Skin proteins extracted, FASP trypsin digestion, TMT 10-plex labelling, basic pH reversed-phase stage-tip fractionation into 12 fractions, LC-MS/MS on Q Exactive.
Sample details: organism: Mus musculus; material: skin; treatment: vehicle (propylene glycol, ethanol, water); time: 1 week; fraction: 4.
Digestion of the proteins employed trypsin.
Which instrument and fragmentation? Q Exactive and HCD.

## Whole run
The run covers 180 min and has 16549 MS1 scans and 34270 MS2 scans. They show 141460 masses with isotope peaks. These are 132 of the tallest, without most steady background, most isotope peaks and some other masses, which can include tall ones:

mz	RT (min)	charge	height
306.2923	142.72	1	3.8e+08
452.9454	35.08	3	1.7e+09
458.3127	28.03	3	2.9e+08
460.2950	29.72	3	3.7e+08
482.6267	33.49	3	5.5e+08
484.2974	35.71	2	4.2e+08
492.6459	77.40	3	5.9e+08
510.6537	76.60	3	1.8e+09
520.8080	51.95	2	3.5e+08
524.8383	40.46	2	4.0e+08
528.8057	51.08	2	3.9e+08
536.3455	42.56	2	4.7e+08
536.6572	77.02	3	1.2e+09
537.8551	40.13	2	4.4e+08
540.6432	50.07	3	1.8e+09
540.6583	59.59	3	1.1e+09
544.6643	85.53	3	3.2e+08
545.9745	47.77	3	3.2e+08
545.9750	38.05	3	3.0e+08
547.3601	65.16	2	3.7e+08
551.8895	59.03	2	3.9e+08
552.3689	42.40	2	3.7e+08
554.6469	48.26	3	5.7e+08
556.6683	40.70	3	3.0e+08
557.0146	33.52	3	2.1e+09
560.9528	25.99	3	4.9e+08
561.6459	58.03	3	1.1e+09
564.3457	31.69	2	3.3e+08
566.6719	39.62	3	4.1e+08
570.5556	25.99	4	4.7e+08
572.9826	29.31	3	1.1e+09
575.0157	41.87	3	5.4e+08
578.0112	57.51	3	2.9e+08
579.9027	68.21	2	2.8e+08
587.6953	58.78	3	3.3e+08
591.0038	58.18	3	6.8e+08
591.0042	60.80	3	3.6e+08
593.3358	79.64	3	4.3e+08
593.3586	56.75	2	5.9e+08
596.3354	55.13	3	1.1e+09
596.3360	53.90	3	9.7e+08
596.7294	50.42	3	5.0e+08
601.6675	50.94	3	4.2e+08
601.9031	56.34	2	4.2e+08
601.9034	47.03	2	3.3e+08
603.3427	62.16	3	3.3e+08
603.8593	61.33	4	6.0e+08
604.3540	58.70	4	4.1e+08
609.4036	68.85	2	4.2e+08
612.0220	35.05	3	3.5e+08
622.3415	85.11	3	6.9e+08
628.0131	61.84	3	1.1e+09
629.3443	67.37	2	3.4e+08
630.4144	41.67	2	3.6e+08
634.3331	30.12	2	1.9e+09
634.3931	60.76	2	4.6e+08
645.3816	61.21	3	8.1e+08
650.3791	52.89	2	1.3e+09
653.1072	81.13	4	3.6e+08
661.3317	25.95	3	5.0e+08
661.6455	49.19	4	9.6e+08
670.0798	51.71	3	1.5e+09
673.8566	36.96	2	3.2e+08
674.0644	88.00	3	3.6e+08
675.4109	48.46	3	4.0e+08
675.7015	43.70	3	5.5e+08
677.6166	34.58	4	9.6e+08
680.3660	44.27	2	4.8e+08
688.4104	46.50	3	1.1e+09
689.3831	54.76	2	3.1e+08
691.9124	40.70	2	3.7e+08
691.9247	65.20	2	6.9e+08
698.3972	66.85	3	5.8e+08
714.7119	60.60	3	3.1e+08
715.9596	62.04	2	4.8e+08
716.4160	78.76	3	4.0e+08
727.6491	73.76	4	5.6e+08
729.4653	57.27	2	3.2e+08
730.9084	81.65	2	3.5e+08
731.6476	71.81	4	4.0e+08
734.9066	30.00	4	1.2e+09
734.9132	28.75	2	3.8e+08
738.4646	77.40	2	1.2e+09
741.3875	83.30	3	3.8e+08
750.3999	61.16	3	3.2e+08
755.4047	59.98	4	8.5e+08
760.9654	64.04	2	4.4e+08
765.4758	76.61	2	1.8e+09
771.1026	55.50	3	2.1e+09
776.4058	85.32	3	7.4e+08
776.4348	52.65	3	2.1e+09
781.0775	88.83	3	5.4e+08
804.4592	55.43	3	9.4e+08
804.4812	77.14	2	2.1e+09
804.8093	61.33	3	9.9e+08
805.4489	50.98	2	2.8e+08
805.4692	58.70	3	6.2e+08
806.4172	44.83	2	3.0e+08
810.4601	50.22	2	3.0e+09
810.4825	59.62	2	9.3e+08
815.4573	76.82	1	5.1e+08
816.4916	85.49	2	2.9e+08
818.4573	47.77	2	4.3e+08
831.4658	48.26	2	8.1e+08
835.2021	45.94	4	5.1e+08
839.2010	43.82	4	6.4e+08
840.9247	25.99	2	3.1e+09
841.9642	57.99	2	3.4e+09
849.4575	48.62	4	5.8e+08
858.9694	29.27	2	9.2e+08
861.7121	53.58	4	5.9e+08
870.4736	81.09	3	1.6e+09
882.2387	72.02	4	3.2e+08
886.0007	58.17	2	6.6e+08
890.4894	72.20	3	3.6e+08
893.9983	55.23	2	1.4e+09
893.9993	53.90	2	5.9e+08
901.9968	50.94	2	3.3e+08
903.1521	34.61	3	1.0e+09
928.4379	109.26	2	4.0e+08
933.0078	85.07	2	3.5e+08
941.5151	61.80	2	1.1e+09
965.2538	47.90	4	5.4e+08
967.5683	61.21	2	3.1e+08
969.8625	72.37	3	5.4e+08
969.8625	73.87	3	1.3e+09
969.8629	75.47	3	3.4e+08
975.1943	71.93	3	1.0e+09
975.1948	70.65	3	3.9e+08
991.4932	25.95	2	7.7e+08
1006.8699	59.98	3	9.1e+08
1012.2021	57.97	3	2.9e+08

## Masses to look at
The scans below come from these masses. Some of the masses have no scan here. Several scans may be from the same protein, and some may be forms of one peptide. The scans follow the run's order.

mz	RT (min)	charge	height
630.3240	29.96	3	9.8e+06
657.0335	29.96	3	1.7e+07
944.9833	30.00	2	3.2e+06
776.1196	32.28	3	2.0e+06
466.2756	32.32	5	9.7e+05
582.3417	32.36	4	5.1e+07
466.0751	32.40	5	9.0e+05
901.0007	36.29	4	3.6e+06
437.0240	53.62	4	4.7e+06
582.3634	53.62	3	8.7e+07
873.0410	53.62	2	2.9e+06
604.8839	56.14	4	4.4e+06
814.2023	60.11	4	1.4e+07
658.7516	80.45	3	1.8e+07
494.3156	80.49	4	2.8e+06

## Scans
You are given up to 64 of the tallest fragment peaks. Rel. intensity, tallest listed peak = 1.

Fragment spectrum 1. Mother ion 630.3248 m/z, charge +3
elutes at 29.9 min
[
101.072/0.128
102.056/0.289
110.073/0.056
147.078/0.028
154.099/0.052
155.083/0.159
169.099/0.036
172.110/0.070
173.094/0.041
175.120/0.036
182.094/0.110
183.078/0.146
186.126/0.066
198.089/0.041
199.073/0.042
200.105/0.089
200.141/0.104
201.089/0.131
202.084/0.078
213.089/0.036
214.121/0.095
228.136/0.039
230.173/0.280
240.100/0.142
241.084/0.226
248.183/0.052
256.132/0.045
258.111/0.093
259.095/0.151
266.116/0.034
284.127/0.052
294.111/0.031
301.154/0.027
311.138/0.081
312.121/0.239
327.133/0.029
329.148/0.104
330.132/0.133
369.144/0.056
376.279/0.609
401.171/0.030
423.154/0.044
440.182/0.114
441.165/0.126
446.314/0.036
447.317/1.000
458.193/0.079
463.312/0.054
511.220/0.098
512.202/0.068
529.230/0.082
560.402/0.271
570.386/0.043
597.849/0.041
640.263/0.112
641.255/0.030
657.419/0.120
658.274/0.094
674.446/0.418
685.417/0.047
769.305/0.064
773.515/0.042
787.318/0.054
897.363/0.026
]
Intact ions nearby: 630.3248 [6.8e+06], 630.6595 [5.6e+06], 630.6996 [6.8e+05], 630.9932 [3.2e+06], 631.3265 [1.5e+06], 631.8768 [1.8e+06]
Possible sequences:
#1 QAEEAEEQSNVNLAK[TMT6plex], near certain
Interpreted peaks: 101.07 (a1), 102.06 (Imm-E), 172.11 (a2), 173.09 (internal AE-CO), 182.09 (b2-H2O), 183.08 (b2-NH3), 186.13 (internal NV-CO), 200.11 (b2), 200.14 (internal NL-CO), 201.09 (internal AE), 202.08 (internal SN), 214.12 (internal NV), 228.14 (internal NL), 230.17 (whole tag), 240.10 (internal EQ-H2O), 241.08 (internal EE-H2O), 258.11 (internal EQ), 259.10 (internal EE), 301.15 (a3), 311.14 (b3-H2O), 312.12 (b3-NH3), 329.15 (b3), 330.13 (internal AEE), 376.28 (y1), 401.17 (internal AEEA), 440.18 (b4-H2O), 441.17 (b4-NH3), 447.32 (y2), 458.19 (b4), 511.22 (b5-H2O), 512.20 (b5-NH3), 529.23 (b5), 560.40 (y3), 640.26 (b6-H2O), 657.42 (y4-NH3), 658.27 (b6), 674.45 (y4), 769.31 (b7-H2O), 773.52 (y5), 787.32 (b7), 897.36 (b8-H2O)

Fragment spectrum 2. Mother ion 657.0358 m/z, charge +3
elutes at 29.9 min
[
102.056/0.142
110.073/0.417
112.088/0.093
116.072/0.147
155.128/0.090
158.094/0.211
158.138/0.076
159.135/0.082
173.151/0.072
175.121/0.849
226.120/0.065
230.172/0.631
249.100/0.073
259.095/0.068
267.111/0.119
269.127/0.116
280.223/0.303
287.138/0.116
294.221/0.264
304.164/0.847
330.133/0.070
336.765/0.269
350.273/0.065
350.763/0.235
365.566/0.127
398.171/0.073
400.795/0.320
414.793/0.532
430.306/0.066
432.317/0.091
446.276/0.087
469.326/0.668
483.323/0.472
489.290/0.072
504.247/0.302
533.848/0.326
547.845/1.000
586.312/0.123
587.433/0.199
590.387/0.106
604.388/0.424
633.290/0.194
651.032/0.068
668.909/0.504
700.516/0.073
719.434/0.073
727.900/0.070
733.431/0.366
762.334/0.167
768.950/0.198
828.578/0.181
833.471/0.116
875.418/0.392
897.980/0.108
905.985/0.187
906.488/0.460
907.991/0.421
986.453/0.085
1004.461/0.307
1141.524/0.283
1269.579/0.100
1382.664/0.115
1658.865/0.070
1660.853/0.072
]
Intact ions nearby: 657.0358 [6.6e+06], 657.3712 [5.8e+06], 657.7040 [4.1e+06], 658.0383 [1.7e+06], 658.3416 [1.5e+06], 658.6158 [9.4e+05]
Possible sequences:
#1 [TMT6plex]-K[TMT6plex]IQHELEEAEER, toss-up
#2 [TMT6plex]-K[TMT6plex]LQHELEEAEER, toss-up
Interpreted peaks (best match): 102.06 (Imm-E), 110.07 (Imm-H), 112.09 (Imm-R-NH3), 158.09 (y1-NH3), 175.12 (y1), 230.17 (whole tag), 249.10 (internal HE-H2O), 259.10 (internal EE), 267.11 (internal HE), 287.14 (y2-NH3), 294.22 (b1++), 304.16 (y2), 330.13 (internal EEA), 350.76 (b2++), 414.79 (b3++), 483.32 (b4++), 504.25 (y4), 547.85 (b5++), 587.43 (b1), 604.39 (b6++), 633.29 (y5), 651.03 (precursor-H2O+++), 668.91 (b7++), 700.52 (b2), 733.43 (b8++), 762.33 (y6), 768.95 (b9++), 828.58 (b3), 833.47 (b10++), 875.42 (y7), 986.45 (y8-H2O), 1004.46 (y8), 1141.52 (y9), 1269.58 (y10), 1382.66 (y11)

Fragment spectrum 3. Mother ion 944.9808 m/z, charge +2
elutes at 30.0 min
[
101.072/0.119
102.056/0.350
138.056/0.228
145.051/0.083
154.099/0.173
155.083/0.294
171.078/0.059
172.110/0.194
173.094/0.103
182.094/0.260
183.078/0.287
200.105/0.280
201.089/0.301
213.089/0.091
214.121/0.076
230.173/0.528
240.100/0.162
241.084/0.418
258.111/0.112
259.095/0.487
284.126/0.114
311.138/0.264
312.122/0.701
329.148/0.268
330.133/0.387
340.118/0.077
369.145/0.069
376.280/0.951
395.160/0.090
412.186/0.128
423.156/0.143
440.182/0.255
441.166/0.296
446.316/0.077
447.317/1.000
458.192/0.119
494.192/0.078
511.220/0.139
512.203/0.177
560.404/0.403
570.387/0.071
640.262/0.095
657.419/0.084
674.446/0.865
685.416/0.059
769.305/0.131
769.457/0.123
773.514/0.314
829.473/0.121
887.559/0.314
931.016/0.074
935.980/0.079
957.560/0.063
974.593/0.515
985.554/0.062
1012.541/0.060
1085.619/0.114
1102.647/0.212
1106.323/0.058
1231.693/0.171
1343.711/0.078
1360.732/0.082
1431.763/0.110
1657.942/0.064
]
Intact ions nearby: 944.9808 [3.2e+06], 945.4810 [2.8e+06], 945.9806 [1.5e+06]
Same neutral mass as scan 1, in a different charge state and at about the same time. The peaks in common include scan 1's b2, b3, b4, y1, y2, y3, y4 and y5.
Possible sequences:
#1 QAEEAEEQSNVNLAK[TMT6plex], near certain
Interpreted peaks: 101.07 (a1), 102.06 (Imm-E), 172.11 (a2), 173.09 (internal AE-CO), 182.09 (b2-H2O), 183.08 (b2-NH3), 200.11 (b2), 201.09 (internal AE), 214.12 (internal NV), 230.17 (whole tag), 240.10 (internal EQ-H2O), 241.08 (internal EE-H2O), 258.11 (internal EQ), 259.10 (internal EE), 311.14 (b3-H2O), 312.12 (b3-NH3), 329.15 (b3), 330.13 (internal AEE), 376.28 (y1), 440.18 (b4-H2O), 441.17 (b4-NH3), 447.32 (y2), 458.19 (b4), 511.22 (b5-H2O), 512.20 (b5-NH3), 560.40 (y3), 640.26 (b6-H2O), 657.42 (y4-NH3), 674.45 (y4), 769.31 (b7-H2O), 773.51 (y5), 887.56 (y6), 935.98 (precursor-H2O++), 957.56 (y7-NH3), 974.59 (y7), 1085.62 (y8-NH3), 1102.65 (y8), 1231.69 (y9), 1343.71 (y10-NH3), 1360.73 (y10), 1431.76 (y11)

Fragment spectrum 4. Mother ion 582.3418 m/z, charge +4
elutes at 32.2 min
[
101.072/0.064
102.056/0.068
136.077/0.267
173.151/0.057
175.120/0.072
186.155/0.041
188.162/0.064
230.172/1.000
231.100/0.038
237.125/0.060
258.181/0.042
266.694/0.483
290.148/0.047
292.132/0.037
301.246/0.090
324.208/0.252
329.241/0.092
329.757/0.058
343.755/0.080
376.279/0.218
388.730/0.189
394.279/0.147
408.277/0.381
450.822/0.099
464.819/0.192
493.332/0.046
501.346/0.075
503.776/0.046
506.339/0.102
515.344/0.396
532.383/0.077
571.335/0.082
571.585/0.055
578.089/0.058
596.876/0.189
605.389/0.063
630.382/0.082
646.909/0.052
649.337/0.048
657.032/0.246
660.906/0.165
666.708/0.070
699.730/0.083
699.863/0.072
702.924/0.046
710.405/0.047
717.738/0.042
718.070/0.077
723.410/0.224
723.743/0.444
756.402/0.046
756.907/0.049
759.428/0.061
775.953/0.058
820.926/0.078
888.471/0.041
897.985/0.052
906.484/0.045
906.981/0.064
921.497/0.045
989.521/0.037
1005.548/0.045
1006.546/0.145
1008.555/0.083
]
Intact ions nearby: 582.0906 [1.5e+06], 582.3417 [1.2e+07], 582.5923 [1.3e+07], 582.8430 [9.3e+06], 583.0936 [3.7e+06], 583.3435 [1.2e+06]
Possible sequences:
#1 [TMT6plex]-VK[TMT6plex]ELTYQTEEDRK[TMT6plex], near certain
Interpreted peaks: 101.07 (Imm-Q), 102.06 (Imm-E), 136.08 (Imm-Y), 230.17 (whole tag), 231.10 (internal TE), 258.18 (y2-NH3++), 266.69 (y2++), 292.13 (internal YQ), 301.25 (a1), 324.21 (y3++), 329.24 (b1), 343.76 (b2++), 376.28 (y1), 388.73 (y4++), 408.28 (b3++), 464.82 (b4++), 503.78 (y6++), 506.34 (b5-H2O++), 515.34 (b5++), 532.38 (y2), 578.09 (precursor-NH3++++), 596.88 (b6++), 630.38 (y3-NH3), 649.34 (y8++), 660.91 (b7++), 666.71 (y12+++), 699.86 (y9++), 702.92 (b8-NH3++), 756.40 (y10++), 756.91 (y10++ M+1), 759.43 (y4-NH3), 775.95 (b9++), 820.93 (y11++), 888.47 (y5-NH3), 897.99 (b11++), 989.52 (y6-NH3), 1006.55 (y6)

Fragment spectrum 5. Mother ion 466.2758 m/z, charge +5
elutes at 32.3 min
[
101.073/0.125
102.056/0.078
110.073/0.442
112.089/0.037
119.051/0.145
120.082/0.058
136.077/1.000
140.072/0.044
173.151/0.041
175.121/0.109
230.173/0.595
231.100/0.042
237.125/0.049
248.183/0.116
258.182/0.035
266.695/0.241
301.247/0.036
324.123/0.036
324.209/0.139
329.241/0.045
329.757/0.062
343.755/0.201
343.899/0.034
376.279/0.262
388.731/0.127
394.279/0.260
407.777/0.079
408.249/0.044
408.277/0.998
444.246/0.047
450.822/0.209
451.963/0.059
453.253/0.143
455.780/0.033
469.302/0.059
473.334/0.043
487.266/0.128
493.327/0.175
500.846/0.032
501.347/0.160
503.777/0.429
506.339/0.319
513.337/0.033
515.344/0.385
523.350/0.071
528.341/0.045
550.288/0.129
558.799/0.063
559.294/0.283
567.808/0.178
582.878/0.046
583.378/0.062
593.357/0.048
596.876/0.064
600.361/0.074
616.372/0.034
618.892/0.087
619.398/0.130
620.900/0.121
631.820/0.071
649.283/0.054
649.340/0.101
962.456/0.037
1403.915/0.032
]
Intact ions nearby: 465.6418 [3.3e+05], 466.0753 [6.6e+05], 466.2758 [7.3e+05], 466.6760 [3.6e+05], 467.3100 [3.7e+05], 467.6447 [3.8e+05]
Possible sequences:
#1 [TMT6plex]-VK[TMT6plex]ELTYQTEEDRK[TMT6plex] at M+1, near certain
Interpreted peaks: 101.07 (Imm-Q), 102.06 (Imm-E), 112.09 (Imm-R-NH3), 136.08 (Imm-Y), 230.17 (whole tag), 231.10 (internal TE), 258.18 (y2-NH3++), 266.70 (y2++), 301.25 (a1), 324.21 (y3++), 329.24 (b1), 343.76 (b2++), 376.28 (y1), 388.73 (y4++), 408.28 (b3++), 444.25 (y5-H2O++), 453.25 (y5++), 503.78 (y6++), 506.34 (b5-H2O++), 515.34 (b5++), 558.80 (y7-H2O++), 559.29 (y7-NH3++), 567.81 (y7++), 596.88 (b6++), 649.34 (y8++)

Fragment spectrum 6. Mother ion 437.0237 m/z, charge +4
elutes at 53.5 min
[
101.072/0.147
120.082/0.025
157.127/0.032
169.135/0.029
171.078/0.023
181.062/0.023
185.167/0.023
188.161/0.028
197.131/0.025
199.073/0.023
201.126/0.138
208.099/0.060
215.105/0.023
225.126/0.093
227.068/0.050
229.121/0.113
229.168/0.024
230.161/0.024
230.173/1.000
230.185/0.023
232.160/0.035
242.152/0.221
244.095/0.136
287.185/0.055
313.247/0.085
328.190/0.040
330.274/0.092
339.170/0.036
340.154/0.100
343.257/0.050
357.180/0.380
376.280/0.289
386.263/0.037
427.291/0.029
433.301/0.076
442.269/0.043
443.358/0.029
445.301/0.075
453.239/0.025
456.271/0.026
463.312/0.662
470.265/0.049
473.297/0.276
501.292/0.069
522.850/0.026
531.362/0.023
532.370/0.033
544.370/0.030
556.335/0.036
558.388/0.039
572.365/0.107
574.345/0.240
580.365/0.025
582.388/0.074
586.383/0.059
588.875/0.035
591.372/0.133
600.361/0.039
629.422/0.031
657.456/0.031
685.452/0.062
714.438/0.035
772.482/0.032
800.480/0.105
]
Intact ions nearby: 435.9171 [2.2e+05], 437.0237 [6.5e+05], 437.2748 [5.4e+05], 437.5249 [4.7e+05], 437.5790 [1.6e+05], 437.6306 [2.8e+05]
Possible sequences:
#1 LQDLVDK[TMT6plex]LQSK[TMT6plex], near certain
Interpreted peaks: 101.07 (Imm-Q), 201.13 (internal DL-CO), 215.11 (internal VD), 225.13 (b2-NH3), 229.12 (internal DL), 230.17 (whole tag), 232.16 (y2++), 242.15 (b2), 244.10 (internal QD), 287.19 (y3-H2O++), 328.19 (internal DLV), 339.17 (b3-H2O), 340.15 (b3-NH3), 357.18 (b3), 376.28 (y1), 442.27 (a4), 445.30 (y2-H2O), 453.24 (b4-NH3), 463.31 (y2), 470.27 (b4), 473.30 (internal DK[TMT6plex]), 522.85 (y5-NH3++), 531.36 (y5++), 572.37 (internal VDK[TMT6plex]), 574.35 (y3-NH3), 580.37 (y6-NH3++), 586.38 (internal DK[TMT6plex]L), 588.88 (y6++), 591.37 (y3), 685.45 (internal LVDK[TMT6plex]), 714.44 (internal DK[TMT6plex]LQ)

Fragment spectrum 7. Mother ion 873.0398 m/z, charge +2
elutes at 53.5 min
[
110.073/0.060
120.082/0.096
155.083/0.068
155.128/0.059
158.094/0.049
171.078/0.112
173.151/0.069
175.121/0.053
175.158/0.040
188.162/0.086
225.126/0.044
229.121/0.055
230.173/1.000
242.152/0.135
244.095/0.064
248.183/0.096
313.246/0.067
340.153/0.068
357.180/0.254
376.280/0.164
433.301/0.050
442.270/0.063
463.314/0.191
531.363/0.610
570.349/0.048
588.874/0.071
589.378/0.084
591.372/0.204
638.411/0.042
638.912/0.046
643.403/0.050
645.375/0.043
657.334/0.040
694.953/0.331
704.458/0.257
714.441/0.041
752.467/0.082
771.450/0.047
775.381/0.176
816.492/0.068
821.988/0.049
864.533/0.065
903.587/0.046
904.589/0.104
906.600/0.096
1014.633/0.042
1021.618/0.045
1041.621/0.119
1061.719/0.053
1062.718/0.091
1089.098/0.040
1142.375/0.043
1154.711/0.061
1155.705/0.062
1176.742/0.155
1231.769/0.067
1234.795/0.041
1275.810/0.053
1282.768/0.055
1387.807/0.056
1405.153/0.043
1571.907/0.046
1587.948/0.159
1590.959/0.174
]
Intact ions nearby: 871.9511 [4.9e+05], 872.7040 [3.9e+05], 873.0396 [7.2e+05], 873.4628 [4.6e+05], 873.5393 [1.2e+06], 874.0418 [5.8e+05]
Same neutral mass as scan 6, at another charge and at about the same time. The peaks in common include scan 6's b2, b3, y1, y2, y3, y5++ and y6++.
Possible sequences:
#1 LQDLVDK[TMT6plex]LQSK[TMT6plex], near certain
Interpreted peaks: 225.13 (b2-NH3), 229.12 (internal DL), 230.17 (whole tag), 242.15 (b2), 244.10 (internal QD), 340.15 (b3-NH3), 357.18 (b3), 376.28 (y1), 463.31 (y2), 531.36 (y5++), 588.87 (y6++), 589.38 (y6++ M+1), 591.37 (y3), 638.41 (y7++), 638.91 (y7++ M+1), 694.95 (y8++), 704.46 (y4), 714.44 (internal DK[TMT6plex]LQ), 752.47 (y9++), 816.49 (y10++), 864.53 (precursor-NH3++), 1041.62 (b7), 1061.72 (y5), 1154.71 (b8), 1155.71 (b8 M+1), 1176.74 (y6), 1275.81 (y7), 1282.77 (b9)

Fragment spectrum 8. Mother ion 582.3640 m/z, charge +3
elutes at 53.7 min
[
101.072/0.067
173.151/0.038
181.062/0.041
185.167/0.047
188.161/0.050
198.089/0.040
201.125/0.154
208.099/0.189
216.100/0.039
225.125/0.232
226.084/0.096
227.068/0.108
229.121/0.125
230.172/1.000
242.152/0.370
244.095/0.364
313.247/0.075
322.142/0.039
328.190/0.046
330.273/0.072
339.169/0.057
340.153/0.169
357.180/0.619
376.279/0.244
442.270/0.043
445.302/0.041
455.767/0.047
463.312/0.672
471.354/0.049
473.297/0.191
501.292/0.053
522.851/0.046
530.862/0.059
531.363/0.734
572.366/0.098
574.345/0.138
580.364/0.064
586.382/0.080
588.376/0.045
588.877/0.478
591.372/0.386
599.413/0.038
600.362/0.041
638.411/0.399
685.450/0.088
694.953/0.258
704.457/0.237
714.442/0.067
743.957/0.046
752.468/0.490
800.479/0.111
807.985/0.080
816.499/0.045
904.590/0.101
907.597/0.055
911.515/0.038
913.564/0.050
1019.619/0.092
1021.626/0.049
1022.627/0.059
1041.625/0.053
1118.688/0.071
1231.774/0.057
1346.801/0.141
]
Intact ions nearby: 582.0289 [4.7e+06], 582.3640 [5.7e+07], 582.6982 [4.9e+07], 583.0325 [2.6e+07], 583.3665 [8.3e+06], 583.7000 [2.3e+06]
Same neutral mass as scan 6, in a different charge state and at about the same time. The peaks in common include that scan's b2, b3, y1, y2, y3, y5++ and y6++.
Possible sequences:
#1 LQDLVDK[TMT6plex]LQSK[TMT6plex], near certain
Interpreted peaks: 101.07 (Imm-Q), 198.09 (internal QS-H2O), 201.13 (internal DL-CO), 216.10 (internal QS), 225.13 (b2-NH3), 229.12 (internal DL), 230.17 (whole tag), 242.15 (b2), 244.10 (internal QD), 328.19 (internal DLV), 339.17 (b3-H2O), 340.15 (b3-NH3), 357.18 (b3), 376.28 (y1), 445.30 (y2-H2O), 463.31 (y2), 471.35 (internal K[TMT6plex]L), 473.30 (internal DK[TMT6plex]), 522.85 (y5-NH3++), 531.36 (y5++), 572.37 (internal VDK[TMT6plex]), 574.35 (y3-NH3), 580.36 (y6-NH3++), 586.38 (internal DK[TMT6plex]L), 588.88 (y6++), 591.37 (y3), 599.41 (internal K[TMT6plex]LQ), 638.41 (y7++), 685.45 (internal LVDK[TMT6plex]), 694.95 (y8++), 704.46 (y4), 714.44 (internal DK[TMT6plex]LQ), 743.96 (y9-NH3++), 752.47 (y9++), 807.99 (y10-NH3++), 816.50 (y10++), 1041.63 (b7)

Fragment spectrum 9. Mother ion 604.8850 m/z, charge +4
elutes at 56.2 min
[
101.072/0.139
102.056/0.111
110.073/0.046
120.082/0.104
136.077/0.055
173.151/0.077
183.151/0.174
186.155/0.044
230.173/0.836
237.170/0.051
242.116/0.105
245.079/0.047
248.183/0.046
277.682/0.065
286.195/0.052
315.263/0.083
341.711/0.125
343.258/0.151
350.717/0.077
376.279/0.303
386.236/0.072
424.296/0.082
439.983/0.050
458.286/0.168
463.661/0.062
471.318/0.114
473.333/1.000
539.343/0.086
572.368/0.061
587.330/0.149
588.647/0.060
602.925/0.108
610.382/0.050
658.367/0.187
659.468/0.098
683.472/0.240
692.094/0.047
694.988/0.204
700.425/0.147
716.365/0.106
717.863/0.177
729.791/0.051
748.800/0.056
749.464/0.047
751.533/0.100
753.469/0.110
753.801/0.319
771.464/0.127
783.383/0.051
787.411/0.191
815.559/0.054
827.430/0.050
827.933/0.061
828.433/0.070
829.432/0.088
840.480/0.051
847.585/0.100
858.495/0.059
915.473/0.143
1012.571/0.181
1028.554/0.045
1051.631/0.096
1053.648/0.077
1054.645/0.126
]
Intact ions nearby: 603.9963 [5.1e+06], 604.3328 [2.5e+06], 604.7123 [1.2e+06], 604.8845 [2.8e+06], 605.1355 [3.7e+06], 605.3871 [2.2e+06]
Possible sequences:
#1 [TMT6plex]-LDEAEQLALK[TMT6plex]GGK[TMT6plex]K[TMT6plex], toss-up
#2 [TMT6plex]-LDEAEQIALK[TMT6plex]GGK[TMT6plex]K[TMT6plex], toss-up
Interpreted peaks (best match): 101.07 (Imm-Q), 102.06 (Imm-E), 230.17 (whole tag), 315.26 (a1), 343.26 (b1), 376.28 (y1), 424.30 (y4++), 439.98 (y6+++), 458.29 (b2), 463.66 (y7+++), 587.33 (b3), 602.93 (y5++), 658.37 (b4), 659.47 (y6++), 692.09 (y13+++), 694.99 (y7++), 751.53 (y8++), 787.41 (b5), 815.56 (y9++), 847.59 (y4), 915.47 (b6), 1028.55 (b7)
Looks chimeric with: [TMT6plex]-LQTQASATVPIPK[TMT6plex] (3+, m/z 604.71): 471.32 (b2), 473.33 (y2), 572.37 (b3), 683.47 (y4), 700.43 (b4), 771.46 (b5), 858.50 (b6)

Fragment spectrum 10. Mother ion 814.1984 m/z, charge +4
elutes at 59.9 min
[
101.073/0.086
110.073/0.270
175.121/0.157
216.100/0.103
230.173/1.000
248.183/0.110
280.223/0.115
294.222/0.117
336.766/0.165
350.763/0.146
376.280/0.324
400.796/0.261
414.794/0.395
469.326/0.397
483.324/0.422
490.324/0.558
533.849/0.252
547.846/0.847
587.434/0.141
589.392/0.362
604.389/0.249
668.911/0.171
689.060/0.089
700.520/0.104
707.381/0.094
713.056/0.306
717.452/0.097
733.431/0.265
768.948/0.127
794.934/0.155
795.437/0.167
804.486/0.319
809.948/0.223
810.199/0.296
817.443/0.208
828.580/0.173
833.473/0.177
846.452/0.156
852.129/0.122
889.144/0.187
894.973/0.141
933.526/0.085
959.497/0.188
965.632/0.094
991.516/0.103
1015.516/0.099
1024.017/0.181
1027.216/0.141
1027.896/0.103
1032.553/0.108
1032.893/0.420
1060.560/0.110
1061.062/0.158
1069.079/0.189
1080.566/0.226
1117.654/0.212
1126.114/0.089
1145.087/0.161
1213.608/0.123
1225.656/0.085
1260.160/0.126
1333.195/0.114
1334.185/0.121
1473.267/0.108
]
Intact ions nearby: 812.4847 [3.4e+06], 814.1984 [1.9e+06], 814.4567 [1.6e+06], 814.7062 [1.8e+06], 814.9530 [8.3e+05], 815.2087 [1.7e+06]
Possible sequences:
#1 [TMT6plex]-K[TMT6plex]IQHELEEAEERADIAESQVNK[TMT6plex], toss-up
#2 [TMT6plex]-K[TMT6plex]LQHELEEAEERADIAESQVNK[TMT6plex], toss-up
Interpreted peaks (best match): 101.07 (Imm-Q), 110.07 (Imm-H), 216.10 (internal SQ), 230.17 (whole tag), 294.22 (b1++), 350.76 (b2++), 376.28 (y1), 414.79 (b3++), 483.32 (b4++), 490.32 (y2), 547.85 (b5++), 587.43 (b1), 589.39 (y3), 604.39 (b6++), 668.91 (b7++), 700.52 (b2), 713.06 (b14+++), 717.45 (y4), 733.43 (b8++), 768.95 (b9++), 794.93 (y12++), 795.44 (y12++ M+1), 804.49 (y5), 809.95 (precursor-NH3++++), 810.20 (precursor-NH3++++ M+1), 817.44 (b17+++), 828.58 (b3), 833.47 (b10++), 846.45 (b18+++), 889.14 (b19+++), 894.97 (y14++), 933.53 (y6), 959.50 (y15++), 965.63 (b4), 1015.52 (y16-NH3++), 1024.02 (y16++), 1060.56 (b14-NH3++), 1061.06 (b14-NH3++ M+1), 1069.08 (b14++), 1080.57 (y17++), 1117.65 (y8), 1145.09 (y18++), 1213.61 (y19++), 1225.66 (b17++), 1260.16 (b18-H2O++), 1333.20 (b19++), 1334.19 (y21++)

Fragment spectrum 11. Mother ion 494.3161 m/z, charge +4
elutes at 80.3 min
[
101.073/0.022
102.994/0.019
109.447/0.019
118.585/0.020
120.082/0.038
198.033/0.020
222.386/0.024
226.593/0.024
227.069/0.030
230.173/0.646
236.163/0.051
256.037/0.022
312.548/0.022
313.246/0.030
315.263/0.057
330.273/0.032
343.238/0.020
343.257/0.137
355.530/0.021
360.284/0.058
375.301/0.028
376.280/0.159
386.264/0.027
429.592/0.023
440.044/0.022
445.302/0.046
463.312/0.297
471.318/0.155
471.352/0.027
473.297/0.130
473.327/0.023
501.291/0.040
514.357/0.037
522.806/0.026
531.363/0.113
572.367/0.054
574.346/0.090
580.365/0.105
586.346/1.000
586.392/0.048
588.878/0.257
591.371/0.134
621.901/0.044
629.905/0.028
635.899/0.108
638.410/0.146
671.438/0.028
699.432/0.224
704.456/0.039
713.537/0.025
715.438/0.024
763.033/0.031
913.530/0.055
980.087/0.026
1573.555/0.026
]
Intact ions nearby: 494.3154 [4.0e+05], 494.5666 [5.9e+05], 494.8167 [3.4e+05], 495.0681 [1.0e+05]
Against scan 8, the neutral mass is about 229.17 Da heavier. The peaks in common include that scan's y1, y2, y3, y4, y5++, y6++ and y7++. Shifted by that mass: that scan's b2 to 471.32, b3 to 586.35.
Possible sequences:
#1 [TMT6plex]-LQDLVDK[TMT6plex]LQSK[TMT6plex], near certain
Interpreted peaks: 101.07 (Imm-Q), 230.17 (whole tag), 315.26 (a1), 343.26 (b1), 376.28 (y1), 445.30 (y2-H2O), 463.31 (y2), 471.32 (b2), 471.35 (internal K[TMT6plex]L), 473.30 (internal DK[TMT6plex]), 531.36 (y5++), 572.37 (internal VDK[TMT6plex]), 574.35 (y3-NH3), 580.37 (y6-NH3++), 586.35 (b3), 588.88 (y6++), 591.37 (y3), 629.91 (y7-NH3++), 635.90 (b7++), 638.41 (y7++), 671.44 (a4), 699.43 (b4), 704.46 (y4), 913.53 (b6)

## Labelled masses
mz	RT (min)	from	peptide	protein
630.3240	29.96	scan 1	QAEEAEEQSNVNLAK[TMT6plex]	Myh1 (or a close relative)
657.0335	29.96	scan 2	[TMT6plex]-K[TMT6plex]IQHELEEAEER (I or L uncertain)	Myh1 (or a close relative)
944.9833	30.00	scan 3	QAEEAEEQSNVNLAK[TMT6plex]	Myh1 (or a close relative)
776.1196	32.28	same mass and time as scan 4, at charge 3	[TMT6plex]-VK[TMT6plex]ELTYQTEEDRK[TMT6plex]	Myh1 (or a close relative)
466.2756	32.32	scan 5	[TMT6plex]-VK[TMT6plex]ELTYQTEEDRK[TMT6plex] at M+1	Myh1 (or a close relative)
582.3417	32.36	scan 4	[TMT6plex]-VK[TMT6plex]ELTYQTEEDRK[TMT6plex]	Myh1 (or a close relative)
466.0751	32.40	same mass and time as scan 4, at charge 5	[TMT6plex]-VK[TMT6plex]ELTYQTEEDRK[TMT6plex]	Myh1 (or a close relative)
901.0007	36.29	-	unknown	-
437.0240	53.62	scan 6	LQDLVDK[TMT6plex]LQSK[TMT6plex]	Myh1
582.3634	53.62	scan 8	LQDLVDK[TMT6plex]LQSK[TMT6plex]	Myh1
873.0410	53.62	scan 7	LQDLVDK[TMT6plex]LQSK[TMT6plex]	Myh1
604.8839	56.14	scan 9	[TMT6plex]-LDEAEQLALK[TMT6plex]GGK[TMT6plex]K[TMT6plex] (I or L uncertain)	Myh1 (or a close relative)
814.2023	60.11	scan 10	[TMT6plex]-K[TMT6plex]IQHELEEAEERADIAESQVNK[TMT6plex] (I or L uncertain)	Myh1 (or a close relative)
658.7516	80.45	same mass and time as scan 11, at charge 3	[TMT6plex]-LQDLVDK[TMT6plex]LQSK[TMT6plex]	Myh1
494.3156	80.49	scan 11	[TMT6plex]-LQDLVDK[TMT6plex]LQSK[TMT6plex]	Myh1

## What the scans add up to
- Scans 1, 2, 3, 4, 5, 6, 7, 8, 9, 10 and 11: 6 peptides of Myosin-1 (Myh1, Q5SX40, Mus musculus). These scans cover residues 1804-1817, 1854-1866, 1871-1881, 1888-1902 and 1905-1926 of its 1942 residues. 5 of the peptides could also come from a close relative.